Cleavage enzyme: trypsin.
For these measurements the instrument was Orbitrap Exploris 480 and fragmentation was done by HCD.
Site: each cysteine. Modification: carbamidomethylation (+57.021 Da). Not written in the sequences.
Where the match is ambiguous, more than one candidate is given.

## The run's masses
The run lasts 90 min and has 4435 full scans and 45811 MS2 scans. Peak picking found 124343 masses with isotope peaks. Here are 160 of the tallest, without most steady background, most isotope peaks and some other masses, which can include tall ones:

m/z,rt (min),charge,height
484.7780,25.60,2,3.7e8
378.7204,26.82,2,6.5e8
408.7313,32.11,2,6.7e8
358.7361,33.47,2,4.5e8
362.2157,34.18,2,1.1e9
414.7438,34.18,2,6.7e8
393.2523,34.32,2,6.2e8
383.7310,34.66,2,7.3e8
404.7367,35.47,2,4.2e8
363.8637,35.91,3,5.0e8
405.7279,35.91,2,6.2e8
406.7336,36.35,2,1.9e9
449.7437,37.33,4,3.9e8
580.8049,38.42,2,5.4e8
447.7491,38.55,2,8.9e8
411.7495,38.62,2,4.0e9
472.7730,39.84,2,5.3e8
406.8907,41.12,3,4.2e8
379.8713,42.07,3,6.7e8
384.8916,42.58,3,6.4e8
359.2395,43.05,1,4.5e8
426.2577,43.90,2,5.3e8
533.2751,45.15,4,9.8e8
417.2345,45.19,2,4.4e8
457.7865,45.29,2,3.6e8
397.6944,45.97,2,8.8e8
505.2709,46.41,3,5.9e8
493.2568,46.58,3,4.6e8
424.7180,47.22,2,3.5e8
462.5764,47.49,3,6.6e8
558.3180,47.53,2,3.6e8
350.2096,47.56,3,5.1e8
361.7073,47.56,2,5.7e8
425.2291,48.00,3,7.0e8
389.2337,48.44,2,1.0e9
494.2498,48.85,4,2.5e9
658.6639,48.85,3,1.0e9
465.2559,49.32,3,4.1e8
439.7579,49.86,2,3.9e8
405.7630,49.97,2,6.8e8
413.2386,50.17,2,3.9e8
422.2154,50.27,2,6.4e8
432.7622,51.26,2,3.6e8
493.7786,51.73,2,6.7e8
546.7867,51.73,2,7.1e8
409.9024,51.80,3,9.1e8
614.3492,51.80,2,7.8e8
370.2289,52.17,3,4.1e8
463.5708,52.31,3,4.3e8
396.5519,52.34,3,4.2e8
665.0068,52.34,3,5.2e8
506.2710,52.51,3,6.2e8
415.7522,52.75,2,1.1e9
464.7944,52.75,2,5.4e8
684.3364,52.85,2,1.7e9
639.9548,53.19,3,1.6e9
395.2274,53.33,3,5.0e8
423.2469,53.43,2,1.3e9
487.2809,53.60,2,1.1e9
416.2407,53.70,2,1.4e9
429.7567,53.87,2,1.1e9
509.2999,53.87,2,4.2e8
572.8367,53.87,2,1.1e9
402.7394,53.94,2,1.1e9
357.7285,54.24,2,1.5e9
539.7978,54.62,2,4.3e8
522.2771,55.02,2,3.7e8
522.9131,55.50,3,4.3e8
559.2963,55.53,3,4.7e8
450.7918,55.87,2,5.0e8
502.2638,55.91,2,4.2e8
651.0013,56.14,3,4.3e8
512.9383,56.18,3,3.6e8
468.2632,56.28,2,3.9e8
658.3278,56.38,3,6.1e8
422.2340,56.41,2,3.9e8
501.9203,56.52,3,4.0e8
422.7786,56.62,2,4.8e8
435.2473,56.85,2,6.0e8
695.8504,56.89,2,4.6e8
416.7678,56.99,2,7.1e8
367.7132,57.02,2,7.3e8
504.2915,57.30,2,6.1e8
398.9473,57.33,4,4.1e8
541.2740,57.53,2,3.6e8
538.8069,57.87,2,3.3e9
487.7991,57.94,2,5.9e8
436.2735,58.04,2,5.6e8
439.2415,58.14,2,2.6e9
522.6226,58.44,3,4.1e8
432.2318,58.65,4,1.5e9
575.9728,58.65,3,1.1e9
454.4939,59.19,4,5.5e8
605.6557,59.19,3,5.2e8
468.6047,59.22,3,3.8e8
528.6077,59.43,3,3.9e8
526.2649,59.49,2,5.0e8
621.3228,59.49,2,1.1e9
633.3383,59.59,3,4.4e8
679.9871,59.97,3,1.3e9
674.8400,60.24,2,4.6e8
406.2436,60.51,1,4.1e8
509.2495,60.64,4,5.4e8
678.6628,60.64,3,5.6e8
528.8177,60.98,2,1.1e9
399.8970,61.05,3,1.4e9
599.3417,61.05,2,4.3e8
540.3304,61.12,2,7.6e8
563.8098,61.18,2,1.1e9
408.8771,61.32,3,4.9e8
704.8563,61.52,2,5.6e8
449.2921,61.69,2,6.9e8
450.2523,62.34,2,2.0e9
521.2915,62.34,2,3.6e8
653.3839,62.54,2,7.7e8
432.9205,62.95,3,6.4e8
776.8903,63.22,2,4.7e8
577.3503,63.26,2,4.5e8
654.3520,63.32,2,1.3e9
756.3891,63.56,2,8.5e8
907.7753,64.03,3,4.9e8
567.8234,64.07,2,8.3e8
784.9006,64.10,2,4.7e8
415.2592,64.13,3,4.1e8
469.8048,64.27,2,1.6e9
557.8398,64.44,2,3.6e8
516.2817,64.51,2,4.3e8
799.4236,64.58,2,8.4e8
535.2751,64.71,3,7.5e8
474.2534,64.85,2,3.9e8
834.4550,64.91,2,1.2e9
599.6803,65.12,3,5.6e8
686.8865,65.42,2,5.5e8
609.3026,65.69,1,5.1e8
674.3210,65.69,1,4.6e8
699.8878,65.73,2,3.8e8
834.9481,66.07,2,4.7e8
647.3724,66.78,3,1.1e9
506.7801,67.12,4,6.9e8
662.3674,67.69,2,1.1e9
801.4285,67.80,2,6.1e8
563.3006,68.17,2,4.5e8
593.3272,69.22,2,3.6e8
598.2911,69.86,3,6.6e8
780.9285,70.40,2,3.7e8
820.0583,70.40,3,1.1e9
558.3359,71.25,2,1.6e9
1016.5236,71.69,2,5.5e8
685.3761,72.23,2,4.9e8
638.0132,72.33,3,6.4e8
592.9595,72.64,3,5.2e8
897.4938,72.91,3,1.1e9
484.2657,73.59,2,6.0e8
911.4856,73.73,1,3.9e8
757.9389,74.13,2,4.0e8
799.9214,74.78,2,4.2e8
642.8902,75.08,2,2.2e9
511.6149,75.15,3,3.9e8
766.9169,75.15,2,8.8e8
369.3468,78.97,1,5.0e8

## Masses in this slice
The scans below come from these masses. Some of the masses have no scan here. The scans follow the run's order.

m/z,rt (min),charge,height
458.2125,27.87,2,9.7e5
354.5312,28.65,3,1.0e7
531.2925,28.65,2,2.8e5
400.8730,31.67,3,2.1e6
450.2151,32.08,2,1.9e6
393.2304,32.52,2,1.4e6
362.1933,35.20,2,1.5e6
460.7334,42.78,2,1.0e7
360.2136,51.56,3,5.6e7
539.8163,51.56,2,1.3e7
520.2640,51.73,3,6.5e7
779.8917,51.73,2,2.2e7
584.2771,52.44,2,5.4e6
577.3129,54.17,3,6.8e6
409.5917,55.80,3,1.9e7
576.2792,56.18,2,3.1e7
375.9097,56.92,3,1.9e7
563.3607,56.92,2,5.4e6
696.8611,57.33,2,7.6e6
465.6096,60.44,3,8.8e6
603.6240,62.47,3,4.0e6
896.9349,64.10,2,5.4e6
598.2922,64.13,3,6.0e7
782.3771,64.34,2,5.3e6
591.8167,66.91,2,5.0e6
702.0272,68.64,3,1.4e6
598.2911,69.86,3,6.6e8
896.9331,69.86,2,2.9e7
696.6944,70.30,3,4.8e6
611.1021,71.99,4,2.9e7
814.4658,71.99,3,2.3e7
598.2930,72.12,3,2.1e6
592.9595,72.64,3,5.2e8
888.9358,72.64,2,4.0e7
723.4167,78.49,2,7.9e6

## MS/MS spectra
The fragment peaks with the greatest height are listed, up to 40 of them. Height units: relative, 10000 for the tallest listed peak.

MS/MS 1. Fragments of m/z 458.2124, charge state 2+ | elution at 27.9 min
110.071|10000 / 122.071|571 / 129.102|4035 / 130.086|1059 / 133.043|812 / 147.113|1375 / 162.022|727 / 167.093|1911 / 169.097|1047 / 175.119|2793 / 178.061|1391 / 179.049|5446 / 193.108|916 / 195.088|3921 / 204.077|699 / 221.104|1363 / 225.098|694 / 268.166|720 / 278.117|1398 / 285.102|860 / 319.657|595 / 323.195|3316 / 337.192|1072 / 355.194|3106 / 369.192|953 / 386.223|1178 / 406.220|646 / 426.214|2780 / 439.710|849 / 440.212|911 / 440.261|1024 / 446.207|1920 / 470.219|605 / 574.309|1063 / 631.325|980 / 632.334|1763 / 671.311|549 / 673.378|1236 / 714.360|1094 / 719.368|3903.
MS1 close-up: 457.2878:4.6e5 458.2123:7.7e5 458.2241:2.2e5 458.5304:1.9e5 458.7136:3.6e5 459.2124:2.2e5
What it could be:
- HM[Oxidation]GKPAVC - firm, 99%
Peaks accounted for:
* 179.049 = y(1)
* 278.117 = y(2)
* 446.207 = y(4)
* 631.325 = y(6)
* 285.102 = b(2)
* 470.219 = b(4)
* 319.657 = b(6)²⁺
* 369.192 = b(7)²⁺
* 714.360 = y(7)-CH4SO
* 221.104 = b(2)-CH4SO
* 406.220 = b(4)-CH4SO
* 574.309 = b(6)-CH4SO
* 673.378 = b(7)-CH4SO
* 719.368 = b(7)-H2O
* 426.214 = prec-CH4SO²⁺
* 268.166 = internal PAV
* 110.071 = imm. H
* 133.043 = imm. C(cam)

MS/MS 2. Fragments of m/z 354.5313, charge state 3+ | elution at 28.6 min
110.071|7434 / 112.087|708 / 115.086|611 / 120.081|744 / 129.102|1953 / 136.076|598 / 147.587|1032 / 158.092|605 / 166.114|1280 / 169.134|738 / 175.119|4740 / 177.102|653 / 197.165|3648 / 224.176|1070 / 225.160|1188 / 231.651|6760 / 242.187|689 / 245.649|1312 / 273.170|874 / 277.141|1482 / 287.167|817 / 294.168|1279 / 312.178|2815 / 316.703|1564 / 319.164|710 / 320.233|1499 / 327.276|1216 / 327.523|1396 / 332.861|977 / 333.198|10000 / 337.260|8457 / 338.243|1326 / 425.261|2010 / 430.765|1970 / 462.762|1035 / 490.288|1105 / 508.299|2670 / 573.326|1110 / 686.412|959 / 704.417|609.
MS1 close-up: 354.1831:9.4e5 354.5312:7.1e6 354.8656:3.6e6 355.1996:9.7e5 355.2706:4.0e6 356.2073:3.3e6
What it could be:
- HRPVM[Oxidation]IHR - firm, 99%
Peaks accounted for:
* 175.119 = y(1)
* 312.178 = y(2)
* 425.261 = y(3)
* 462.762 = y(7)²⁺
* 294.168 = b(2)
* 147.587 = b(2)²⁺
* 490.288 = b(4)
* 245.649 = b(4)²⁺
* 319.164 = b(5)²⁺
* 158.092 = y(1)-NH3
* 508.299 = y(4)-CH4SO
* 704.417 = y(6)-CH4SO
* 430.765 = y(7)-CH4SO²⁺
* 277.141 = b(2)-NH3
* 573.326 = b(5)-CH4SO
* 686.412 = b(6)-CH4SO
* 333.198 = prec-CH4SO³⁺
* 110.071 = imm. H
* 112.087 = imm. R-NH3

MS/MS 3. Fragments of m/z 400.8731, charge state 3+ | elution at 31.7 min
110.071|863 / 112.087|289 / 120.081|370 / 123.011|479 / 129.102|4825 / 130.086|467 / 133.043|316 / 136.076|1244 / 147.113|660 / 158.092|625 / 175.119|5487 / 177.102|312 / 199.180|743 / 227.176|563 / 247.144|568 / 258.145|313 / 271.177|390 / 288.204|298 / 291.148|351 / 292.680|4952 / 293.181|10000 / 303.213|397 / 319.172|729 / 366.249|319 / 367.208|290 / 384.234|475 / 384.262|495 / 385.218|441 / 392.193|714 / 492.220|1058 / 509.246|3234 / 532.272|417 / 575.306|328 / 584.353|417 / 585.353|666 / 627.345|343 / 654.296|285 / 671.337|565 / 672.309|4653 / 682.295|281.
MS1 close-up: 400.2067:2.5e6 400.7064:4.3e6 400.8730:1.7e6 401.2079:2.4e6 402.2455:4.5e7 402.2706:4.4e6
What it could be:
- KSHCIAEVEK - tentative, 40%
Peaks accounted for:
* 147.113 = y(1)
* 575.306 = y(5)
* 177.102 = b(3)²⁺
* 129.102 = y(1)-H2O
* 130.086 = y(1)-NH3
* 258.145 = y(2)-H2O
* 110.071 = imm. H
* 133.043 = imm. C(cam)

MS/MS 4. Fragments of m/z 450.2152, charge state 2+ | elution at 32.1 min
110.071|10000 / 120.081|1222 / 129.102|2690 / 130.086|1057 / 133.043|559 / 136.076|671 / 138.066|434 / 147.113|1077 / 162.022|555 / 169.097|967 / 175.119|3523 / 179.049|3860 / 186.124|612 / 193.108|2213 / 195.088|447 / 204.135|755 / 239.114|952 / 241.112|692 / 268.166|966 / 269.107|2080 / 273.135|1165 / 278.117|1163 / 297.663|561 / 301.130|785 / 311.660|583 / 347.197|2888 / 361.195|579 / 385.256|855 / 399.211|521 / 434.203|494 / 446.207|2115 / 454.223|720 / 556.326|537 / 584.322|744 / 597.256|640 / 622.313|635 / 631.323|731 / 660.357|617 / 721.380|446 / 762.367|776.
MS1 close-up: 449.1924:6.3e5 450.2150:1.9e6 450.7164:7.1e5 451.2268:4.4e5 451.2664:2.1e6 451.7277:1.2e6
Relative to scan 1, the neutral mass is about 15.99 Da lighter. Recurring here: that scan's y(1), y(2), y(4) and y(6). Moved by the same mass, divided by the ion's charge: that scan's b(2) to 269.107, b(4) to 454.223, b(6)²⁺ to 311.660, b(7)²⁺ to 361.195.
What it could be:
- HMGKPAVC - good, 95%
Peaks accounted for:
* 179.049 = y(1)
* 278.117 = y(2)
* 446.207 = y(4)
* 631.323 = y(6)
* 762.367 = y(7)
* 269.107 = b(2)
* 454.223 = b(4)
* 622.313 = b(6)
* 311.660 = b(6)²⁺
* 721.380 = b(7)
* 361.195 = b(7)²⁺
* 241.112 = a(2)
* 169.097 = internal PA
* 186.124 = internal GK
* 268.166 = internal PAV
* 110.071 = imm. H
* 133.043 = imm. C(cam)

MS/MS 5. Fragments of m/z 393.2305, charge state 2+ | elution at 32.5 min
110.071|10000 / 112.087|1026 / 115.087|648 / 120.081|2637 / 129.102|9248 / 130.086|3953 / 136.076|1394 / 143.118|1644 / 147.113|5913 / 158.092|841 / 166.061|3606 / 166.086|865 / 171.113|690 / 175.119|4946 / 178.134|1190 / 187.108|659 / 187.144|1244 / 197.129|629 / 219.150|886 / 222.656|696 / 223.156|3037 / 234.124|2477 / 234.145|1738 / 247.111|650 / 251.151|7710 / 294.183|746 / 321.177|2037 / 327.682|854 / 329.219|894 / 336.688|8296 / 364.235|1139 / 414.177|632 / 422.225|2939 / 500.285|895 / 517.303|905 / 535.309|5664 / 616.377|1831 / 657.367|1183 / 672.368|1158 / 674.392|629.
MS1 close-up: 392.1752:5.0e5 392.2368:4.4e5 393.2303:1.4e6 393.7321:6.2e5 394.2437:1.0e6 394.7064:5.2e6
What it could be:
- LHLTSSK - firm, 99%
Peaks accounted for:
* 147.113 = y(1)
* 234.145 = y(2)
* 321.177 = y(3)
* 422.225 = y(4)
* 535.309 = y(5)
* 672.368 = y(6)
* 336.688 = y(6)²⁺
* 251.151 = b(2)
* 364.235 = b(3)
* 129.102 = y(1)-H2O
* 130.086 = y(1)-NH3
* 517.303 = y(5)-H2O
* 327.682 = y(6)-H2O²⁺
* 223.156 = a(2)
* 110.071 = imm. H

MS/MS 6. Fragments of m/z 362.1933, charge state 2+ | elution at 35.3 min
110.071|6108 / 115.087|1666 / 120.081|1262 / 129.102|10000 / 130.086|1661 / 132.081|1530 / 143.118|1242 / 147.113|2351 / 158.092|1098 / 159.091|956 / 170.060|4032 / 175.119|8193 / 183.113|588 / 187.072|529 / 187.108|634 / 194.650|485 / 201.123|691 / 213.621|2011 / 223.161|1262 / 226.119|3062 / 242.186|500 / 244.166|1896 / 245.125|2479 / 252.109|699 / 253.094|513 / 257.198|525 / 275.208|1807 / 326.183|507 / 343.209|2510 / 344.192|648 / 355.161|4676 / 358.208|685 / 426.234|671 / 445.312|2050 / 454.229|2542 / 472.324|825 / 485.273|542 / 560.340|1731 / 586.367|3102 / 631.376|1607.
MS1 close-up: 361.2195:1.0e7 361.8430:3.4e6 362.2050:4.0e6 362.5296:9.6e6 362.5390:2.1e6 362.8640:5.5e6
What it could be: not identified

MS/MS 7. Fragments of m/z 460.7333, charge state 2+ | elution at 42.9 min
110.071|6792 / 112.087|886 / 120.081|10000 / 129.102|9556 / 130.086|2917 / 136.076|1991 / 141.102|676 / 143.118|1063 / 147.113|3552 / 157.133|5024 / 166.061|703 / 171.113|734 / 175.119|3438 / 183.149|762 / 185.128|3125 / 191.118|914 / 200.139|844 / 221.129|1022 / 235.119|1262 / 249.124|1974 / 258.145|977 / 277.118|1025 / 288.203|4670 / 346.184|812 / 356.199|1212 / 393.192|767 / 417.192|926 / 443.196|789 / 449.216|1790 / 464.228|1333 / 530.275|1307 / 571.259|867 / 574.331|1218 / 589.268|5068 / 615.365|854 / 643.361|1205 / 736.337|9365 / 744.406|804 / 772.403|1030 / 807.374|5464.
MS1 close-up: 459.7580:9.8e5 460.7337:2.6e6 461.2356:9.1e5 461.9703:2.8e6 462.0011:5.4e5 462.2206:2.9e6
What it could be:
- LAFENGNR - firm, 99%
Peaks accounted for:
* 175.119 = y(1)
* 346.184 = y(3)
* 589.268 = y(5)
* 736.337 = y(6)
* 807.374 = y(7)
* 185.128 = b(2)
* 443.196 = y(4)-NH3
* 571.259 = y(5)-H2O
* 157.133 = a(2)
* 249.124 = internal FE-CO
* 277.118 = internal FE
* 112.087 = imm. R-NH3
* 120.081 = imm. F

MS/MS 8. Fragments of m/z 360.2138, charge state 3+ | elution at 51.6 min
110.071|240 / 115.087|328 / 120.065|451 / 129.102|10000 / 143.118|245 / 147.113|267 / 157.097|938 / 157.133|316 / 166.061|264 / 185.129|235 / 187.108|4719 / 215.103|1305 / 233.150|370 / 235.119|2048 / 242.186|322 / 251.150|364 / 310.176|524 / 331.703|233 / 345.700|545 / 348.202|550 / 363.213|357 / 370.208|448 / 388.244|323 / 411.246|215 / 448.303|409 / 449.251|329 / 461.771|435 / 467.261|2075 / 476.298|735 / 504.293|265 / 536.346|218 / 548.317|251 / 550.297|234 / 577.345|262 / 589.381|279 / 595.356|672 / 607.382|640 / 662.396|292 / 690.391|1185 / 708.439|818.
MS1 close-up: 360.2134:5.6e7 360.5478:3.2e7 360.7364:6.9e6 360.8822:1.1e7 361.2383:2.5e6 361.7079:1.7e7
What it could be:
- GVDVLKPHLT - firm, 99%
Peaks accounted for:
* 120.065 = y(1)
* 233.150 = y(2)
* 370.208 = y(3)
* 467.261 = y(4)
* 595.356 = y(5)
* 708.439 = y(6)
* 461.771 = y(8)²⁺
* 157.097 = b(2)
* 449.251 = y(4)-H2O
* 577.345 = y(5)-H2O
* 129.102 = a(2)
* 187.108 = internal VD-CO
* 215.103 = internal VD
* 235.119 = internal PH
* 242.186 = internal LK
* 251.150 = internal HL
* 348.202 = internal PHL
* 363.213 = internal KPH
* 476.298 = internal LKPH
* 110.071 = imm. H

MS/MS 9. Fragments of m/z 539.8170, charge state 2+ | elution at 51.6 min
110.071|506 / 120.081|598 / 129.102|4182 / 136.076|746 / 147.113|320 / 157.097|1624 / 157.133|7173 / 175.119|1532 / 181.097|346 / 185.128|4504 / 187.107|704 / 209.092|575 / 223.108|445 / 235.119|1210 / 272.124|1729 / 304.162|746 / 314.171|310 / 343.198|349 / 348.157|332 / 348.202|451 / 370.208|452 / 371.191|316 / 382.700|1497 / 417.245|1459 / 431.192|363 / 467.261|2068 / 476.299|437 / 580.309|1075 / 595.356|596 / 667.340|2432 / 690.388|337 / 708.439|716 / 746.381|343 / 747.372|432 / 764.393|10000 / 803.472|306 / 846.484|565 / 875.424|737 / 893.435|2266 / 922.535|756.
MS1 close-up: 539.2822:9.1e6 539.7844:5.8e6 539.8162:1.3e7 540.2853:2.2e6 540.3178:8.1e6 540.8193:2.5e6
Same neutral mass as scan 8, in a different charge state and at about the same time. The peaks in common include that scan's b(2), y(3), y(4), y(5) and y(6).
What it could be:
- GVDVLKPHLT - firm, 99%
Peaks accounted for:
* 370.208 = y(3)
* 467.261 = y(4)
* 595.356 = y(5)
* 708.439 = y(6)
* 922.535 = y(8)
* 157.097 = b(2)
* 272.124 = b(3)
* 371.191 = b(4)
* 846.484 = b(8)
* 129.102 = a(2)
* 343.198 = a(4)
* 314.171 = internal VDV
* 348.202 = internal PHL
* 476.299 = internal LKPH
* 110.071 = imm. H

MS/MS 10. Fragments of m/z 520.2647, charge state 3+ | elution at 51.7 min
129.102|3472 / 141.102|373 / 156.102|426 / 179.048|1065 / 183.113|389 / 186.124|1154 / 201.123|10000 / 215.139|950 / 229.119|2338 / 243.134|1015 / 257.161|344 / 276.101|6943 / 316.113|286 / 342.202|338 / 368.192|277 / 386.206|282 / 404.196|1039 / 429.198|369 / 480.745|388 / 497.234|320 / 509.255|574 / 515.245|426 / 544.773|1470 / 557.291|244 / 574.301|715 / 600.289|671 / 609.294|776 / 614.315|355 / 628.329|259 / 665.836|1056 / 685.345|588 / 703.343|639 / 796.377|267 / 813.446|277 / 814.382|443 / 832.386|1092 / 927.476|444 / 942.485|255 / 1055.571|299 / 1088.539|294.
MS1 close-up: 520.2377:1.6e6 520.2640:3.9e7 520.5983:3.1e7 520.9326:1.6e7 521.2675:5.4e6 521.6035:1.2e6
What it could be:
- DILEAGKEEGIKPC - firm, 99%
Peaks accounted for:
* 179.048 = y(1)
* 276.101 = y(2)
* 404.196 = y(3)
* 574.301 = y(5)
* 703.343 = y(6)
* 832.386 = y(7)
* 480.745 = y(8)²⁺
* 509.255 = y(9)²⁺
* 1088.539 = y(10)
* 544.773 = y(10)²⁺
* 609.294 = y(11)²⁺
* 665.836 = y(12)²⁺
* 229.119 = b(2)
* 342.202 = b(3)
* 814.382 = y(7)-H2O
* 600.289 = y(11)-H2O²⁺
* 201.123 = a(2)
* 186.124 = internal GK
* 215.139 = internal LE-CO
* 243.134 = internal LE
* 257.161 = internal AGK
* 316.113 = internal EEG
* 386.206 = internal EAGK
* 429.198 = internal EEGI

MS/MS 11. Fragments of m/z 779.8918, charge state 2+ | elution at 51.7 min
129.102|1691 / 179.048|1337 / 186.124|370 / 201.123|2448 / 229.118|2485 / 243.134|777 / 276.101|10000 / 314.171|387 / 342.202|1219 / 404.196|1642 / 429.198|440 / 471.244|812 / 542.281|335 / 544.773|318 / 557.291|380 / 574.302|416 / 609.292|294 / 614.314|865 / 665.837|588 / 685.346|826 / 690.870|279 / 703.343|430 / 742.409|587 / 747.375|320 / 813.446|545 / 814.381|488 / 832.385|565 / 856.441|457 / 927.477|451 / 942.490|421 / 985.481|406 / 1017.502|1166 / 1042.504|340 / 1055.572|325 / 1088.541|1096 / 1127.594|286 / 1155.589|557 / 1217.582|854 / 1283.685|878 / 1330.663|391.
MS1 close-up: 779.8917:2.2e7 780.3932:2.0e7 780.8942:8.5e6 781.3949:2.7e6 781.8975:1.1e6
The same neutral mass as scan 10, at another charge and at about the same time. The peaks in common include scan 10's y(3), y(5), y(6), y(7), y(10), y(10)²⁺, y(11)²⁺ and y(12)²⁺.
What it could be:
- DILEAGKEEGIKPC - firm, 99%
Peaks accounted for:
* 179.048 = y(1)
* 276.101 = y(2)
* 404.196 = y(3)
* 574.302 = y(5)
* 703.343 = y(6)
* 832.385 = y(7)
* 1017.502 = y(9)
* 1088.541 = y(10)
* 544.773 = y(10)²⁺
* 1217.582 = y(11)
* 609.292 = y(11)²⁺
* 1330.663 = y(12)
* 665.837 = y(12)²⁺
* 229.118 = b(2)
* 342.202 = b(3)
* 471.244 = b(4)
* 542.281 = b(5)
* 856.441 = b(8)
* 985.481 = b(9)
* 1042.504 = b(10)
* 1155.589 = b(11)
* 1283.685 = b(12)
* 690.870 = b(13)²⁺
* 814.381 = y(7)-H2O
* 201.123 = a(2)
* 1127.594 = a(11)
* 186.124 = internal GK
* 243.134 = internal LE
* 314.171 = internal LEA
* 429.198 = internal EEGI

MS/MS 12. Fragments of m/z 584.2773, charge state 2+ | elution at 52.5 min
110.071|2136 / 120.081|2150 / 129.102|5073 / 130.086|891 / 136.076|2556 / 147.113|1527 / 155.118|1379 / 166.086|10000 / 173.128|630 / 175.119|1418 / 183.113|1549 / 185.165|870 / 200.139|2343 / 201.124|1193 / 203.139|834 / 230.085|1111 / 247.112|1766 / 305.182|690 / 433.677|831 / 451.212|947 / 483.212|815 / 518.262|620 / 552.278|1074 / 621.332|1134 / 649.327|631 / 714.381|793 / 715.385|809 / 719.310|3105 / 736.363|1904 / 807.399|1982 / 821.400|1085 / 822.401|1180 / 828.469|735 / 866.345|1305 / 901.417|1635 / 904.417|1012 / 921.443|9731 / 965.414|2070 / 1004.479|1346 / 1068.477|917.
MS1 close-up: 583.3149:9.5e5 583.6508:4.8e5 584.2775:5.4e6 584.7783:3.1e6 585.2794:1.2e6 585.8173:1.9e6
What it could be:
- VM[Oxidation]NADRFDLA - firm, 99%
Peaks accounted for:
* 203.139 = y(2)
* 621.332 = y(5)
* 736.363 = y(6)
* 807.399 = y(7)
* 921.443 = y(8)
* 1068.477 = y(9)
* 247.112 = b(2)
* 965.414 = b(8)
* 483.212 = b(8)²⁺
* 904.417 = y(8)-NH3
* 1004.479 = y(9)-CH4SO
* 183.113 = b(2)-CH4SO
* 901.417 = b(8)-CH4SO
* 552.278 = prec-CH4SO²⁺
* 120.081 = imm. F

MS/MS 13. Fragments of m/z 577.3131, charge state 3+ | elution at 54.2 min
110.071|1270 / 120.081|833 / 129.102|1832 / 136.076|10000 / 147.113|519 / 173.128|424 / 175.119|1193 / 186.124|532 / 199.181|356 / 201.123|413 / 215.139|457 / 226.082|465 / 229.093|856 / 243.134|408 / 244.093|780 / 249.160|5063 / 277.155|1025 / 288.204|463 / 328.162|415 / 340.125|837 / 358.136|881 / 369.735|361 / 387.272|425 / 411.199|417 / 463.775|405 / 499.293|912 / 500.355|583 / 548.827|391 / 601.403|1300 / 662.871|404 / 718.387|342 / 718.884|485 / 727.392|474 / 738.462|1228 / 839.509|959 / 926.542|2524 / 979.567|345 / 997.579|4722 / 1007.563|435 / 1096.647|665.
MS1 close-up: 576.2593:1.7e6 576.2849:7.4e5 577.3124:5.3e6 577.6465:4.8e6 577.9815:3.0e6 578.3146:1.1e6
What it could be:
- YLENNVASTHTLVLR - firm, 99%
Peaks accounted for:
* 175.119 = y(1)
* 288.204 = y(2)
* 387.272 = y(3)
* 500.355 = y(4)
* 601.403 = y(5)
* 738.462 = y(6)
* 369.735 = y(6)²⁺
* 839.509 = y(7)
* 926.542 = y(8)
* 463.775 = y(8)²⁺
* 997.579 = y(9)
* 499.293 = y(9)²⁺
* 1096.647 = y(10)
* 548.827 = y(10)²⁺
* 662.871 = y(12)²⁺
* 727.392 = y(13)²⁺
* 277.155 = b(2)
* 979.567 = y(9)-H2O
* 718.387 = y(13)-H2O²⁺
* 718.884 = y(13)-NH3²⁺
* 249.160 = a(2)
* 215.139 = internal TL
* 226.082 = internal EN-H2O
* 229.093 = internal NN
* 243.134 = internal LE
* 244.093 = internal EN
* 328.162 = internal NNV
* 340.125 = internal ENN-H2O
* 358.136 = internal ENN
* 110.071 = imm. H
* 136.076 = imm. Y

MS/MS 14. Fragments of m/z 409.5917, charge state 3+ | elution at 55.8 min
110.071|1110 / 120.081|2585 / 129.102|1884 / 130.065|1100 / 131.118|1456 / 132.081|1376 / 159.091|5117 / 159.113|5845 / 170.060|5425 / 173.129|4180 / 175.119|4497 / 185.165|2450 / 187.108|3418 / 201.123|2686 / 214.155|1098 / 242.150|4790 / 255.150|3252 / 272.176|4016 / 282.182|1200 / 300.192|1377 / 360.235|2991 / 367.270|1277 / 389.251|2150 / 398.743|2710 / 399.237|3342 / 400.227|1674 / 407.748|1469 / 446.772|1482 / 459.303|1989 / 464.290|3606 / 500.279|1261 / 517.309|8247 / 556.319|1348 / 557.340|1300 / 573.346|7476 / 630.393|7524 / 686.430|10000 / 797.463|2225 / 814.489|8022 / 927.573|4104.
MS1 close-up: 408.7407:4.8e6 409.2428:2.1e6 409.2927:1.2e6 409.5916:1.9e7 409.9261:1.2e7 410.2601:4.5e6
What it could be:
- LSVLQINVGKR - firm, 99%
Peaks accounted for:
* 175.119 = y(1)
* 360.235 = y(3)
* 459.303 = y(4)
* 573.346 = y(5)
* 686.430 = y(6)
* 814.489 = y(7)
* 407.748 = y(7)²⁺
* 927.573 = y(8)
* 464.290 = y(8)²⁺
* 557.340 = y(10)²⁺
* 201.123 = b(2)
* 300.192 = b(3)
* 556.319 = y(5)-NH3
* 797.463 = y(7)-NH3
* 399.237 = y(7)-NH3²⁺
* 282.182 = b(3)-H2O
* 173.129 = a(2)
* 159.113 = internal SV-CO
* 187.108 = internal SV
* 214.155 = internal LQ-CO
* 242.150 = internal LQ

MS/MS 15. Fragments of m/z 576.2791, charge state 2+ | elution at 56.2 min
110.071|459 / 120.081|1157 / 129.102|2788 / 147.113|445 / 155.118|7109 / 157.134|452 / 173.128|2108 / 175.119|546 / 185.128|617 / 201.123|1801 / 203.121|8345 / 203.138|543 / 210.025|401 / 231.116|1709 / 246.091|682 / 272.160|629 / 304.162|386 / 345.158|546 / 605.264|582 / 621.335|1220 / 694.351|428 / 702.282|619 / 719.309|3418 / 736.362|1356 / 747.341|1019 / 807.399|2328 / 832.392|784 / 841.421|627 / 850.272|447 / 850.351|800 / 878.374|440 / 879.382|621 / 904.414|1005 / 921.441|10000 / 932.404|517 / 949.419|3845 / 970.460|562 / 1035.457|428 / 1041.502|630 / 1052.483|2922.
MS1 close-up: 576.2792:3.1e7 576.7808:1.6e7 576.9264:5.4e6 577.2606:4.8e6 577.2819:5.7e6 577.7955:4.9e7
Compared with scan 12, this peptide measures about 16.00 Da lighter. The peaks in common include scan 12's y(2), y(5), y(6), y(7) and y(8). Moved by the same mass: scan 12's b(2) to 231.116, b(8) to 949.419, y(9) to 1052.483.
What it could be:
- VMNADRFDLA - firm, 99%
Peaks accounted for:
* 203.138 = y(2)
* 621.335 = y(5)
* 736.362 = y(6)
* 807.399 = y(7)
* 921.441 = y(8)
* 1052.483 = y(9)
* 231.116 = b(2)
* 345.158 = b(3)
* 949.419 = b(8)
* 185.128 = y(2)-H2O
* 904.414 = y(8)-NH3
* 1035.457 = y(9)-NH3
* 203.121 = a(2)
* 246.091 = internal MN
* 120.081 = imm. F

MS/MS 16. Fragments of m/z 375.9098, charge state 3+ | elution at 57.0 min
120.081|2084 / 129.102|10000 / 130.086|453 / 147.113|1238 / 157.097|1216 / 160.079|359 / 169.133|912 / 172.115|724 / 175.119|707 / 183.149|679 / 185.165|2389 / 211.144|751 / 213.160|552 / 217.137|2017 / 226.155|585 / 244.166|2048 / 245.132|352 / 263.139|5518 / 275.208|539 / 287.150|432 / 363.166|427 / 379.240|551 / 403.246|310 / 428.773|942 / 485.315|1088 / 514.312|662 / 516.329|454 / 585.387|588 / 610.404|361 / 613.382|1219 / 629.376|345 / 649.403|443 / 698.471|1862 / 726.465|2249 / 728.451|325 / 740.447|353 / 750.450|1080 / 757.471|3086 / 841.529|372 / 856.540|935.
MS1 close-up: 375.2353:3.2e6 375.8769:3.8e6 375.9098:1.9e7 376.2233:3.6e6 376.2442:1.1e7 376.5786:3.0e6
What it could be:
- GVLVFRPLPK - firm, 99%
Peaks accounted for:
* 147.113 = y(1)
* 244.166 = y(2)
* 610.404 = y(5)
* 757.471 = y(6)
* 379.240 = y(6)²⁺
* 856.540 = y(7)
* 428.773 = y(7)²⁺
* 485.315 = y(8)²⁺
* 157.097 = b(2)
* 130.086 = y(1)-NH3
* 226.155 = y(2)-H2O
* 740.447 = y(6)-NH3
* 129.102 = a(2)
* 183.149 = internal PL-CO
* 185.165 = internal VL-CO
* 211.144 = internal PL
* 213.160 = internal VL
* 403.246 = internal VFR
* 514.312 = internal FRPL
* 516.329 = internal LVFR
* 120.081 = imm. F

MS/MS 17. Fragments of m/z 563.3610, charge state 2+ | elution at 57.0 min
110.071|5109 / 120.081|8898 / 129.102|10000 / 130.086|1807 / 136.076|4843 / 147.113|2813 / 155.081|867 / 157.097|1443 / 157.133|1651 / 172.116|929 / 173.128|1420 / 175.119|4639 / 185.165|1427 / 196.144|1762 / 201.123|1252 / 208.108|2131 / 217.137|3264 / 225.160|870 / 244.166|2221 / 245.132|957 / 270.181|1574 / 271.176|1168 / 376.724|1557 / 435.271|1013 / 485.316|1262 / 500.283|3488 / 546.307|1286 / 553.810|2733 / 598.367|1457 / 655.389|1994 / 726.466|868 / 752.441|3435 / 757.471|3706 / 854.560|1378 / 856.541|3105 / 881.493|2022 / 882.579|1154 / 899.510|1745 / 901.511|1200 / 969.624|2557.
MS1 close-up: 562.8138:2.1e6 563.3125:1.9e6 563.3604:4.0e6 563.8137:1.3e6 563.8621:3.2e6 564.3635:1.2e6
Same neutral mass as scan 16, at another charge and at about the same time. The peaks in common include that scan's b(2), y(1), y(2), y(6), y(7) and y(8)²⁺.
What it could be:
- GVLVFRPLPK - firm, 99%
Peaks accounted for:
* 147.113 = y(1)
* 244.166 = y(2)
* 757.471 = y(6)
* 856.541 = y(7)
* 969.624 = y(8)
* 485.316 = y(8)²⁺
* 157.097 = b(2)
* 270.181 = b(3)
* 130.086 = y(1)-NH3
* 655.389 = b(6)-NH3
* 752.441 = b(7)-NH3
* 376.724 = b(7)-NH3²⁺
* 129.102 = a(2)
* 120.081 = imm. F

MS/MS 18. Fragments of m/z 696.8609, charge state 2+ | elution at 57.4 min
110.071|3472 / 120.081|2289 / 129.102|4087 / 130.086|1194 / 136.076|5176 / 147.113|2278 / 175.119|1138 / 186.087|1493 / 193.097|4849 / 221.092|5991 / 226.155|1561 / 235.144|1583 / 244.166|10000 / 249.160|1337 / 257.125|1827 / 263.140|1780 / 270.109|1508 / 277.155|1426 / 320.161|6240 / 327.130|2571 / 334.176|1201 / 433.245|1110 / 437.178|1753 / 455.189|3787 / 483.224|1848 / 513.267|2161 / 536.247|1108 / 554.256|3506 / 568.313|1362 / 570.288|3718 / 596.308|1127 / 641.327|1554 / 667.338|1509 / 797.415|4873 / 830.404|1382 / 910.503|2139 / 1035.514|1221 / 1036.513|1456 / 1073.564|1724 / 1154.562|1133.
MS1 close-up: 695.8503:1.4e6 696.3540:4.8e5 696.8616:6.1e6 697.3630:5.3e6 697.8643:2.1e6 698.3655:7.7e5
What it could be:
- GYVYLVGAGPGDPK - firm, 99%
Peaks accounted for:
* 147.113 = y(1)
* 244.166 = y(2)
* 513.267 = y(5)
* 570.288 = y(6)
* 641.327 = y(7)
* 797.415 = y(9)
* 910.503 = y(10)
* 1073.564 = y(11)
* 221.092 = b(2)
* 320.161 = b(3)
* 483.224 = b(4)
* 596.308 = b(5)
* 129.102 = y(1)-H2O
* 130.086 = y(1)-NH3
* 226.155 = y(2)-H2O
* 193.097 = a(2)
* 568.313 = a(5)
* 186.087 = internal GAG
* 235.144 = internal YV-CO
* 249.160 = internal YL-CO
* 263.140 = internal YV
* 270.109 = internal PGD
* 277.155 = internal YL
* 327.130 = internal GPGD
* 433.245 = internal YLVG
* 136.076 = imm. Y

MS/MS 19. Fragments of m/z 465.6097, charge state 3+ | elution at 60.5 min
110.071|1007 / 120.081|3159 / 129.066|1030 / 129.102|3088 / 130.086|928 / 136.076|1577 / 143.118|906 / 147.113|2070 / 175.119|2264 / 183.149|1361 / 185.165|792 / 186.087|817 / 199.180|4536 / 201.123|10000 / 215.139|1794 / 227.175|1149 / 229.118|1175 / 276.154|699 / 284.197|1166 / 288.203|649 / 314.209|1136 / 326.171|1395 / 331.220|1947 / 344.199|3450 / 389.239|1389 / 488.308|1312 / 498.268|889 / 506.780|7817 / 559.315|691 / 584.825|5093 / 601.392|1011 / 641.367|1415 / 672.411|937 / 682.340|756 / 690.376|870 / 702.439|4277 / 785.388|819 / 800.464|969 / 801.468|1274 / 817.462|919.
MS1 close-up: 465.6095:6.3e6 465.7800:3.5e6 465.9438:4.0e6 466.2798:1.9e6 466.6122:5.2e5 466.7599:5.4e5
What it could be:
- IIGVPIDLGADRR - firm, 99%
Peaks accounted for:
* 175.119 = y(1)
* 331.220 = y(2)
* 344.199 = y(6)²⁺
* 506.780 = y(9)²⁺
* 584.825 = y(11)²⁺
* 641.367 = y(12)²⁺
* 227.175 = b(2)
* 284.197 = b(3)
* 785.388 = y(7)-NH3
* 498.268 = y(9)-NH3²⁺
* 199.180 = a(2)
* 326.171 = internal PID

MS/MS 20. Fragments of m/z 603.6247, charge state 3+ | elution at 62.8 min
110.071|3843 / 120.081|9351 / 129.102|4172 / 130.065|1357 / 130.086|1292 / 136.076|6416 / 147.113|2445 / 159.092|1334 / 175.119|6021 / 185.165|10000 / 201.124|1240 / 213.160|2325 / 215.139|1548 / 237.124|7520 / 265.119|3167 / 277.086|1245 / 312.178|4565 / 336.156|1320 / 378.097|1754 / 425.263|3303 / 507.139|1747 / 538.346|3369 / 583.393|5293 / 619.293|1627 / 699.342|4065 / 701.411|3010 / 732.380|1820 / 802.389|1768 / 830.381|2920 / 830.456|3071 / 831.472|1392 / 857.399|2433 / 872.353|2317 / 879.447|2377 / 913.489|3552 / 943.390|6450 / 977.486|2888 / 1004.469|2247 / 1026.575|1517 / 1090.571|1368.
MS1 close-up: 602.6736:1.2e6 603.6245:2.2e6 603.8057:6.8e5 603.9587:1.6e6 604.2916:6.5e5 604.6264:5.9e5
What it could be:
- IVDDM[Oxidation]ELM[Oxidation]EYLIHR - firm, 99%
Peaks accounted for:
* 175.119 = y(1)
* 312.178 = y(2)
* 425.263 = y(3)
* 538.346 = y(4)
* 701.411 = y(5)
* 830.456 = y(6)
* 977.486 = y(7)
* 1090.571 = y(8)
* 213.160 = b(2)
* 913.489 = y(7)-CH4SO
* 1026.575 = y(8)-CH4SO
* 185.165 = a(2)
* 378.097 = internal DDM[Oxidation]
* 507.139 = internal DDM[Oxidation]E
* 110.071 = imm. H
* 136.076 = imm. Y

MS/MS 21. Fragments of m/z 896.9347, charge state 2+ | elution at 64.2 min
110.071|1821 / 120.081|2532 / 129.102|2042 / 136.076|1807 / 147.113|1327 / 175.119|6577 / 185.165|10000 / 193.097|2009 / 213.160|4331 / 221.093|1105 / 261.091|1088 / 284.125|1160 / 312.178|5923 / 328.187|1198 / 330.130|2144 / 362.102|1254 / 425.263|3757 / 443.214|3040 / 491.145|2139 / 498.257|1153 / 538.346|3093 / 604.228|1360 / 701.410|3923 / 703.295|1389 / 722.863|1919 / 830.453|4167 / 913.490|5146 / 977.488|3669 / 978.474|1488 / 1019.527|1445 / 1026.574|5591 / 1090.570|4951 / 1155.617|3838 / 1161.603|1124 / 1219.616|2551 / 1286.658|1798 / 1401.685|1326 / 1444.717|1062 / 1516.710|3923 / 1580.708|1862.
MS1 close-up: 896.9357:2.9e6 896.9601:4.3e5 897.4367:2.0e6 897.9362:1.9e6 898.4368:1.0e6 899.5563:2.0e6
Against scan 20, this peptide measures about 16.00 Da lighter. Recurring here: scan 20's y(1), y(2), y(3), y(4), y(5), y(6), y(7) and y(8).
What it could be:
- IVDDMELM[Oxidation]EYLIHR - firm, 99%
Peaks accounted for:
* 175.119 = y(1)
* 312.178 = y(2)
* 425.263 = y(3)
* 538.346 = y(4)
* 701.410 = y(5)
* 830.453 = y(6)
* 977.488 = y(7)
* 1090.570 = y(8)
* 1219.616 = y(9)
* 1580.708 = y(12)
* 213.160 = b(2)
* 328.187 = b(3)
* 443.214 = b(4)
* 703.295 = b(6)
* 913.490 = y(7)-CH4SO
* 1026.574 = y(8)-CH4SO
* 1155.617 = y(9)-CH4SO
* 1286.658 = y(10)-CH4SO
* 1401.685 = y(11)-CH4SO
* 1516.710 = y(12)-CH4SO
* 185.165 = a(2)
* 261.091 = internal ME
* 330.130 = internal VDD
* 362.102 = internal DDM
* 491.145 = internal DDME
* 110.071 = imm. H
* 136.076 = imm. Y

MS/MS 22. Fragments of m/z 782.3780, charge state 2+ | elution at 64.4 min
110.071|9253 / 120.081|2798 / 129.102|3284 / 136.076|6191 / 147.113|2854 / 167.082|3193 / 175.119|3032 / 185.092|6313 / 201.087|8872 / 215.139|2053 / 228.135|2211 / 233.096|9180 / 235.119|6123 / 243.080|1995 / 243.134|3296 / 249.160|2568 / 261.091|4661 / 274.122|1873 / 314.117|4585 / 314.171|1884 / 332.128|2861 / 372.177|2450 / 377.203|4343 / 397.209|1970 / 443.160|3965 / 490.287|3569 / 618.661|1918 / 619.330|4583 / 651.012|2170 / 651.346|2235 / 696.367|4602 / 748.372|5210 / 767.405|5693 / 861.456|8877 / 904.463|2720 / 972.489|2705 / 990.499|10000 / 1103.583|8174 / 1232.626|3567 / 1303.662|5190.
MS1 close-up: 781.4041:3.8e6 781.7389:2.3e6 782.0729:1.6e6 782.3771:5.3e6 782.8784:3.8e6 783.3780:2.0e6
What it could be:
- EMAELELEELTEK - firm, 99%
Peaks accounted for:
* 147.113 = y(1)
* 377.203 = y(3)
* 490.287 = y(4)
* 619.330 = y(5)
* 748.372 = y(6)
* 861.456 = y(7)
* 990.499 = y(8)
* 1103.583 = y(9)
* 1232.626 = y(10)
* 1303.662 = y(11)
* 261.091 = b(2)
* 332.128 = b(3)
* 129.102 = y(1)-H2O
* 972.489 = y(8)-H2O
* 243.080 = b(2)-H2O
* 314.117 = b(3)-H2O
* 443.160 = b(4)-H2O
* 233.096 = a(2)
* 201.087 = internal AE
* 215.139 = internal LT
* 243.134 = internal EL
* 314.171 = internal AEL
* 372.177 = internal ELE

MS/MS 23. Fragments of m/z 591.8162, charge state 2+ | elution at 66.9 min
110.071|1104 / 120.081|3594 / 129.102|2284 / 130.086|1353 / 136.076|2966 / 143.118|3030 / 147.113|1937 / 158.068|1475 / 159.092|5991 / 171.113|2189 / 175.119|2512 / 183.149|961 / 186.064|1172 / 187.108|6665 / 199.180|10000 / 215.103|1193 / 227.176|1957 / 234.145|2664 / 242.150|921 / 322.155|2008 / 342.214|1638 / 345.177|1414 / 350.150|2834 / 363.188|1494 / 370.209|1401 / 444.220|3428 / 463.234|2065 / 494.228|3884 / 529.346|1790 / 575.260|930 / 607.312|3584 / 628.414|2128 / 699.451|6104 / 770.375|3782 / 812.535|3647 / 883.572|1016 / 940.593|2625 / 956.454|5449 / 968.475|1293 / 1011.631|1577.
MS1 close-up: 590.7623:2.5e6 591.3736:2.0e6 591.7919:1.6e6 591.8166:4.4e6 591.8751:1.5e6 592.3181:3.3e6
What it could be:
- IIWYIMESK - firm, 99%
Peaks accounted for:
* 147.113 = y(1)
* 234.145 = y(2)
* 363.188 = y(3)
* 494.228 = y(4)
* 607.312 = y(5)
* 770.375 = y(6)
* 956.454 = y(7)
* 227.176 = b(2)
* 129.102 = y(1)-H2O
* 130.086 = y(1)-NH3
* 345.177 = y(3)-H2O
* 199.180 = a(2)
* 322.155 = internal WY-CO
* 350.150 = internal WY
* 463.234 = internal IWY
* 136.076 = imm. Y
* 159.092 = imm. W
Likely interfering peptide: GLAGAIAVVAIAR/2 at m/z 591.37, with b(2) 171.113, y(1) 175.119, b(3) 242.150, b(5) 370.209, y(5) 529.346, y(6) 628.414, y(7) 699.451, y(8) 812.535, y(9) 883.572, y(10) 940.593, y(11) 1011.631

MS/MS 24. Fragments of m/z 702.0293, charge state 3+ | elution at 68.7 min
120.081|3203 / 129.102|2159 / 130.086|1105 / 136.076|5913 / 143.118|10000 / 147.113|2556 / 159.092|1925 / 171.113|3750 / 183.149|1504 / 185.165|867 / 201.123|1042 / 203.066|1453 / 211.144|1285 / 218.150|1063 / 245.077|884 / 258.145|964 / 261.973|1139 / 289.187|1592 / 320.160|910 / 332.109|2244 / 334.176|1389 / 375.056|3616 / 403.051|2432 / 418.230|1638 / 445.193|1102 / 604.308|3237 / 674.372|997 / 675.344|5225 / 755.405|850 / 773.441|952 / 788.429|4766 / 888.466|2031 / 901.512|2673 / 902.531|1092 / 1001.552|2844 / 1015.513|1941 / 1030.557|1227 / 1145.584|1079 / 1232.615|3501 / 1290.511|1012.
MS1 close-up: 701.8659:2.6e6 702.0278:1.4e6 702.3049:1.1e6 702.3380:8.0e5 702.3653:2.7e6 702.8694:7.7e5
What it could be:
- IGYVLADEDIIM[Oxidation]HLEQTK - good, 90%
Peaks accounted for:
* 147.113 = y(1)
* 755.405 = y(6)
* 171.113 = b(2)
* 334.176 = b(3)
* 129.102 = y(1)-H2O
* 130.086 = y(1)-NH3
* 143.118 = a(2)
* 320.160 = internal GYV
* 136.076 = imm. Y

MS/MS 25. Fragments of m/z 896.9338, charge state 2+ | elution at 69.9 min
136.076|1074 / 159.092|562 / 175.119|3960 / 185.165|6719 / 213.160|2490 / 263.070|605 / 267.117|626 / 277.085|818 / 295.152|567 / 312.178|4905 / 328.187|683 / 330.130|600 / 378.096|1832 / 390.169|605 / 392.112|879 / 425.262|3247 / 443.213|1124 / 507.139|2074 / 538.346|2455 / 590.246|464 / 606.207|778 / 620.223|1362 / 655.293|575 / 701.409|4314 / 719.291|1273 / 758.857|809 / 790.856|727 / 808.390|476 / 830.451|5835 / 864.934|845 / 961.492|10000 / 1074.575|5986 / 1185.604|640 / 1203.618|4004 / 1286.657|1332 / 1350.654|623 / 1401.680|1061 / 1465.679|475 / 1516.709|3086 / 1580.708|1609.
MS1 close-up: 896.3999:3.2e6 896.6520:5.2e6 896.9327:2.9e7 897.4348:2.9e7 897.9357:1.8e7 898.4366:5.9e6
Same precursor as scan 21, but 6 min later. A modification may sit on another residue here, which would move the fragments between the two sites. Recurring here: scan 21's b(4), y(1), y(2), y(3), y(4), y(5), y(6) and y(12).
What it could be:
- IVDDM[Oxidation]ELMEYLIHR - firm, 99%
Peaks accounted for:
* 175.119 = y(1)
* 312.178 = y(2)
* 425.262 = y(3)
* 538.346 = y(4)
* 701.409 = y(5)
* 830.451 = y(6)
* 961.492 = y(7)
* 1074.575 = y(8)
* 1203.618 = y(9)
* 1350.654 = y(10)
* 1465.679 = y(11)
* 1580.708 = y(12)
* 790.856 = y(12)²⁺
* 213.160 = b(2)
* 328.187 = b(3)
* 443.213 = b(4)
* 590.246 = b(5)
* 719.291 = b(6)
* 295.152 = y(2)-NH3
* 1185.604 = y(9)-H2O
* 1286.657 = y(10)-CH4SO
* 1401.680 = y(11)-CH4SO
* 1516.709 = y(12)-CH4SO
* 758.857 = y(12)-CH4SO²⁺
* 655.293 = b(6)-CH4SO
* 185.165 = a(2)
* 864.934 = prec-CH4SO²⁺
* 263.070 = internal DM[Oxidation]
* 277.085 = internal M[Oxidation]E
* 330.130 = internal VDD
* 378.096 = internal DDM[Oxidation]
* 390.169 = internal M[Oxidation]EL
* 392.112 = internal DM[Oxidation]E
* 507.139 = internal DDM[Oxidation]E
* 136.076 = imm. Y

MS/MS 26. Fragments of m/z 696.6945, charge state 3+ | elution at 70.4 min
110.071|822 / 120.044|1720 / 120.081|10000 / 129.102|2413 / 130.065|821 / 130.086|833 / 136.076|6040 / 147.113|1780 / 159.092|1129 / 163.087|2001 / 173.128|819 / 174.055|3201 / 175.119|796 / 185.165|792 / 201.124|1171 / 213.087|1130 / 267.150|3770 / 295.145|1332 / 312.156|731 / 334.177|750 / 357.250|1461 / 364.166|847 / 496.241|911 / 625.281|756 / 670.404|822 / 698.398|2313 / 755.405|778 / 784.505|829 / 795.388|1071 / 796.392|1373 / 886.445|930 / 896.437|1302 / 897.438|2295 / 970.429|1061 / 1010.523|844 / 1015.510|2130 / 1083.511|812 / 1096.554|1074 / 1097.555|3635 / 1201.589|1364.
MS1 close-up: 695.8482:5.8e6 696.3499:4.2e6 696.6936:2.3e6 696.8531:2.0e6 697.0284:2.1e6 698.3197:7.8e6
Compared with scan 24, the neutral mass is about 16.00 Da lighter. Shared peaks include that scan's b(3), y(1) and y(6).
What it could be:
- IGYVLADEDIIMHLEQTK - tentative, 60%
Peaks accounted for:
* 147.113 = y(1)
* 755.405 = y(6)
* 886.445 = y(7)
* 334.177 = b(3)
* 129.102 = y(1)-H2O
* 130.086 = y(1)-NH3
* 110.071 = imm. H
* 136.076 = imm. Y
Likely interfering peptide: FFSLTGIEFSDK/2 at m/z 695.85, with b(2) 295.145, y(4) 496.241, y(5) 625.281, y(7) 795.388, y(8) 896.437, y(10) 1096.554

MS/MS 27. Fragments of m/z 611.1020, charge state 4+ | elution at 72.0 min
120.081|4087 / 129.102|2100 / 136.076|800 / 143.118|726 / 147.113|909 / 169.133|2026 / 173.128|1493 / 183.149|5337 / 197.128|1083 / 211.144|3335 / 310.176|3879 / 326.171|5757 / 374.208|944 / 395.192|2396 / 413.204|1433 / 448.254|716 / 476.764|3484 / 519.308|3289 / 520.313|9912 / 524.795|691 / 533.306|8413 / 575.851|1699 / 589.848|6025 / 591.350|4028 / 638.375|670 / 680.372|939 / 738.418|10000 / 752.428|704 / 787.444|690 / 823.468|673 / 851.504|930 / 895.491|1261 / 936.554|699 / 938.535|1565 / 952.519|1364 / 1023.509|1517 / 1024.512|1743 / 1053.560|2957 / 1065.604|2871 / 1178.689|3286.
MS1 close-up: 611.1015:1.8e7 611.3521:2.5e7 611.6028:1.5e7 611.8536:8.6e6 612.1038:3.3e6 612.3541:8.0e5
What it could be:
- NKKPDQAIGIIPIDSIFAPIYK - firm, 99%
Peaks accounted for:
* 147.113 = y(1)
* 310.176 = y(2)
* 520.313 = y(4)
* 591.350 = y(5)
* 738.418 = y(6)
* 851.504 = y(7)
* 938.535 = y(8)
* 1053.560 = y(9)
* 895.491 = b(8)
* 448.254 = b(8)²⁺
* 952.519 = b(9)
* 476.764 = b(9)²⁺
* 1065.604 = b(10)
* 533.306 = b(10)²⁺
* 1178.689 = b(11)
* 589.848 = b(11)²⁺
* 638.375 = b(12)²⁺
* 752.428 = b(14)²⁺
* 129.102 = y(1)-H2O
* 524.795 = b(10)-NH3²⁺
* 183.149 = internal IP-CO
* 211.144 = internal IP
* 326.171 = internal PID
* 374.208 = internal PIY
* 413.204 = internal PIDS
* 120.081 = imm. F
* 136.076 = imm. Y

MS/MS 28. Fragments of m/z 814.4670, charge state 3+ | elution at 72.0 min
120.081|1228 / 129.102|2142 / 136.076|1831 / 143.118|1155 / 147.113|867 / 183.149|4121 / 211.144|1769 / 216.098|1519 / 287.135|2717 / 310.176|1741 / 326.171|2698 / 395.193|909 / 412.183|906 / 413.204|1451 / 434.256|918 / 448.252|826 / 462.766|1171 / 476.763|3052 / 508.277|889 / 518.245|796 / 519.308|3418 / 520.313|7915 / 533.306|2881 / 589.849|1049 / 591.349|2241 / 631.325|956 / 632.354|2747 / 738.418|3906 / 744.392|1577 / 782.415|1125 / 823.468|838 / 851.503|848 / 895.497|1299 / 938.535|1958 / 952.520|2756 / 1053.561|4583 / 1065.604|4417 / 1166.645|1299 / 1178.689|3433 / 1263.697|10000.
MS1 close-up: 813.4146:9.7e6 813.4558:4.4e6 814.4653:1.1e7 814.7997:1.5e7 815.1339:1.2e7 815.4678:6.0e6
Same neutral mass as scan 27, at another charge and at about the same time. The peaks in common include that scan's y(1), y(2), y(4), y(5), y(6), y(7), y(8) and y(9).
What it could be:
- NKKPDQAIGIIPIDSIFAPIYK - firm, 99%
Peaks accounted for:
* 147.113 = y(1)
* 310.176 = y(2)
* 520.313 = y(4)
* 591.349 = y(5)
* 738.418 = y(6)
* 851.503 = y(7)
* 938.535 = y(8)
* 1053.561 = y(9)
* 1166.645 = y(10)
* 1263.697 = y(11)
* 632.354 = y(11)²⁺
* 782.415 = b(7)
* 895.497 = b(8)
* 448.252 = b(8)²⁺
* 952.520 = b(9)
* 476.763 = b(9)²⁺
* 1065.604 = b(10)
* 533.306 = b(10)²⁺
* 1178.689 = b(11)
* 589.849 = b(11)²⁺
* 129.102 = y(1)-H2O
* 183.149 = internal IP-CO
* 211.144 = internal IP
* 326.171 = internal PID
* 412.183 = internal PDQA
* 413.204 = internal PIDS
* 120.081 = imm. F
* 136.076 = imm. Y

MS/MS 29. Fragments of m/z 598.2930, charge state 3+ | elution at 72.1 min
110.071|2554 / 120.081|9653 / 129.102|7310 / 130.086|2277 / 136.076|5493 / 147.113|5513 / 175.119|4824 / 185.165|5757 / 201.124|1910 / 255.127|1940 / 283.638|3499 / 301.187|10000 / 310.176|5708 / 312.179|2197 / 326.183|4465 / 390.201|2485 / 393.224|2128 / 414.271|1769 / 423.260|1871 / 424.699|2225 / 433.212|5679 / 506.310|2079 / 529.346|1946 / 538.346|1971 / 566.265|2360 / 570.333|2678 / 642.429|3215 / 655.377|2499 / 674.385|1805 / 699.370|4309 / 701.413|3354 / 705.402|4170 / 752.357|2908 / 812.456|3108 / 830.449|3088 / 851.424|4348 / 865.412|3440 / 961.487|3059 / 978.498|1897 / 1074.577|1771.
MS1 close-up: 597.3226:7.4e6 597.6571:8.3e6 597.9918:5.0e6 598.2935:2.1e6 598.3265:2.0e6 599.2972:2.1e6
Same neutral mass as scan 21, in a different charge state, but 8 min later. A modification may sit on another residue here, which would move the fragments between the two sites. The peaks in common include scan 21's y(1), y(2), y(4), y(5) and y(6).
What it could be:
- IVDDM[Oxidation]ELMEYLIHR - firm, 98%
Peaks accounted for:
* 175.119 = y(1)
* 312.179 = y(2)
* 538.346 = y(4)
* 701.413 = y(5)
* 830.449 = y(6)
* 961.487 = y(7)
* 1074.577 = y(8)
* 812.456 = y(6)-H2O
* 310.176 = b(3)-H2O
* 185.165 = a(2)
* 110.071 = imm. H
* 136.076 = imm. Y

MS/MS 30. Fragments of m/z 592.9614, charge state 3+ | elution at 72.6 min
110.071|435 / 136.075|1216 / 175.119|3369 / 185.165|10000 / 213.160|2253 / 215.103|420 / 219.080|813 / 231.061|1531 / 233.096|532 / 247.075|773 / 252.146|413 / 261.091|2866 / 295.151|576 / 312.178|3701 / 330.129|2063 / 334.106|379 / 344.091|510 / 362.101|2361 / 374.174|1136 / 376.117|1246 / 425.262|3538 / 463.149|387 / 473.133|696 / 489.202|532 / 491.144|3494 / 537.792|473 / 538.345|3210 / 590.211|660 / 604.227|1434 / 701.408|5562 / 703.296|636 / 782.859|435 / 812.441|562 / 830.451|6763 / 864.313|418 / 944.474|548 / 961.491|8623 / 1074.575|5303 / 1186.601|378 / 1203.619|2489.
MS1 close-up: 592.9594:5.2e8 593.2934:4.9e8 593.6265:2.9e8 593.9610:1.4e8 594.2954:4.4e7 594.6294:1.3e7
Relative to scan 25, the neutral mass is about 15.99 Da lighter. Recurring here: scan 25's y(2), y(3), y(4), y(5), y(6), y(7), y(8) and y(9). Shifted by that mass, divided by the ion's charge: scan 25's b(6) to 703.296, y(12)²⁺ to 782.859.
What it could be:
- IVDDMELMEYLIHR - firm, 99%
Peaks accounted for:
* 175.119 = y(1)
* 312.178 = y(2)
* 425.262 = y(3)
* 538.345 = y(4)
* 701.408 = y(5)
* 830.451 = y(6)
* 961.491 = y(7)
* 1074.575 = y(8)
* 537.792 = y(8)²⁺
* 1203.619 = y(9)
* 782.859 = y(12)²⁺
* 213.160 = b(2)
* 703.296 = b(6)
* 295.151 = y(2)-NH3
* 812.441 = y(6)-H2O
* 1186.601 = y(9)-NH3
* 185.165 = a(2)
* 215.103 = internal VD
* 219.080 = internal DM-CO
* 231.061 = internal DD
* 233.096 = internal ME-CO
* 247.075 = internal DM
* 261.091 = internal ME
* 330.129 = internal VDD
* 362.101 = internal DDM
* 374.174 = internal MEL
* 376.117 = internal DME
* 489.202 = internal DMEL
* 491.144 = internal DDME
* 110.071 = imm. H
* 136.075 = imm. Y

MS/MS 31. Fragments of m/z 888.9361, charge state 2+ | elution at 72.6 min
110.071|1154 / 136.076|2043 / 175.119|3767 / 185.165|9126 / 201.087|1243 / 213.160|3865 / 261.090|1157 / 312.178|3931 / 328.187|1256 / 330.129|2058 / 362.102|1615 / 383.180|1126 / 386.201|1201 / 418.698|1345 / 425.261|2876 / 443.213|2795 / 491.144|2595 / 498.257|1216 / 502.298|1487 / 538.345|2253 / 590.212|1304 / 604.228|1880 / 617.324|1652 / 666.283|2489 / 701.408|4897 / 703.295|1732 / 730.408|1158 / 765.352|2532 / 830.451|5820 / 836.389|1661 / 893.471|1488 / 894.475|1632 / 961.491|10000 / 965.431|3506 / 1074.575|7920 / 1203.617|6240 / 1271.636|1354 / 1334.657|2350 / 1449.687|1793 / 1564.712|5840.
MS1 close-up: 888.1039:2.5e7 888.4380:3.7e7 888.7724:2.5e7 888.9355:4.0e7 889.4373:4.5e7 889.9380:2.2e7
Same neutral mass as scan 30, at another charge and at about the same time. Shared peaks include that scan's y(2), y(3), y(4), y(5), y(6), y(7), y(8) and y(9).
What it could be:
- IVDDMELMEYLIHR - firm, 99%
Peaks accounted for:
* 175.119 = y(1)
* 312.178 = y(2)
* 425.261 = y(3)
* 538.345 = y(4)
* 701.408 = y(5)
* 830.451 = y(6)
* 961.491 = y(7)
* 1074.575 = y(8)
* 1203.617 = y(9)
* 1334.657 = y(10)
* 1449.687 = y(11)
* 1564.712 = y(12)
* 213.160 = b(2)
* 328.187 = b(3)
* 443.213 = b(4)
* 703.295 = b(6)
* 185.165 = a(2)
* 261.090 = internal ME
* 330.129 = internal VDD
* 362.102 = internal DDM
* 491.144 = internal DDME
* 110.071 = imm. H
* 136.076 = imm. Y

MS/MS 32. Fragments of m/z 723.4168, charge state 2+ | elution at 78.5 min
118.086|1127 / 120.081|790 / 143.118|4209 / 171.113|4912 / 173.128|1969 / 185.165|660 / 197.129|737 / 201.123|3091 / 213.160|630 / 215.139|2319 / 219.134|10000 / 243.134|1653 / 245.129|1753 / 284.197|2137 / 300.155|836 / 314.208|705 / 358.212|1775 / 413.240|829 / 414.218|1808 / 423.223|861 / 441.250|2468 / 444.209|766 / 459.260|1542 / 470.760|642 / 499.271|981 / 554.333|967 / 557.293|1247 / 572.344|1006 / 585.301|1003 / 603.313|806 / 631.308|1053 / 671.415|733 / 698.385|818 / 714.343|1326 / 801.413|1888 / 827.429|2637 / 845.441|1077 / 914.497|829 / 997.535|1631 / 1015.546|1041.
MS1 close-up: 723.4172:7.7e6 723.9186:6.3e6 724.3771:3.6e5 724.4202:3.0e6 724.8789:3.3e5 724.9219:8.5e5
What it could be:
- AVIEGSPFITLVTV - firm, 99%
Peaks accounted for:
* 118.086 = y(1)
* 219.134 = y(2)
* 171.113 = b(2)
* 284.197 = b(3)
* 413.240 = b(4)
* 557.293 = b(6)
* 801.413 = b(8)
* 914.497 = b(9)
* 1015.546 = b(10)
* 201.123 = y(2)-H2O
* 997.535 = b(10)-H2O
* 143.118 = a(2)
* 185.165 = internal VI-CO
* 197.129 = internal IT-H2O
* 213.160 = internal VI
* 215.139 = internal IT
* 243.134 = internal IE
* 245.129 = internal PF
* 300.155 = internal IEG
* 314.208 = internal TLV
* 358.212 = internal PFI
* 459.260 = internal PFIT
* 572.344 = internal PFITL
* 671.415 = internal PFITLV
* 120.081 = imm. F

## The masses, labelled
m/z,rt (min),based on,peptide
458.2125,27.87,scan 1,HM[Oxidation]GKPAVC
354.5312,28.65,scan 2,HRPVM[Oxidation]IHR
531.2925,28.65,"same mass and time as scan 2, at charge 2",HRPVM[Oxidation]IHR
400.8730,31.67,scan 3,KSHCIAEVEK (only a guess)
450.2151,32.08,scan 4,HMGKPAVC
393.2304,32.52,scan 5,LHLTSSK
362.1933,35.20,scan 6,no label
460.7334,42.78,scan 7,LAFENGNR
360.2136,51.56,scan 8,GVDVLKPHLT
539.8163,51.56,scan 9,GVDVLKPHLT
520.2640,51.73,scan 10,DILEAGKEEGIKPC
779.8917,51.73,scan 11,DILEAGKEEGIKPC
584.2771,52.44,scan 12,VM[Oxidation]NADRFDLA
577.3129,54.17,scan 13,YLENNVASTHTLVLR
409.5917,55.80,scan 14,LSVLQINVGKR
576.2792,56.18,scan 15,VMNADRFDLA
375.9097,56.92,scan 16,GVLVFRPLPK
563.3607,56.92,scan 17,GVLVFRPLPK
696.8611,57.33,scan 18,GYVYLVGAGPGDPK
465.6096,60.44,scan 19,IIGVPIDLGADRR
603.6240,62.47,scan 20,IVDDM[Oxidation]ELM[Oxidation]EYLIHR
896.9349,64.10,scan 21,IVDDMELM[Oxidation]EYLIHR
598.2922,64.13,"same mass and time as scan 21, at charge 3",IVDDMELM[Oxidation]EYLIHR
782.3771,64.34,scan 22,EMAELELEELTEK
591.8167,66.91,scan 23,IIWYIMESK
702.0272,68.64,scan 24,IGYVLADEDIIM[Oxidation]HLEQTK
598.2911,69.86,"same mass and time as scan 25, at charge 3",IVDDM[Oxidation]ELMEYLIHR
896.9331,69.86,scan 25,IVDDM[Oxidation]ELMEYLIHR
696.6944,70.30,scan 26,IGYVLADEDIIMHLEQTK (uncertain)
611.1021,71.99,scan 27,NKKPDQAIGIIPIDSIFAPIYK
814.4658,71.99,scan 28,NKKPDQAIGIIPIDSIFAPIYK
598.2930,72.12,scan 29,IVDDM[Oxidation]ELMEYLIHR
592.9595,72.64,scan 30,IVDDMELMEYLIHR
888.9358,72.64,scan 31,IVDDMELMEYLIHR
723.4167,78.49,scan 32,AVIEGSPFITLVTV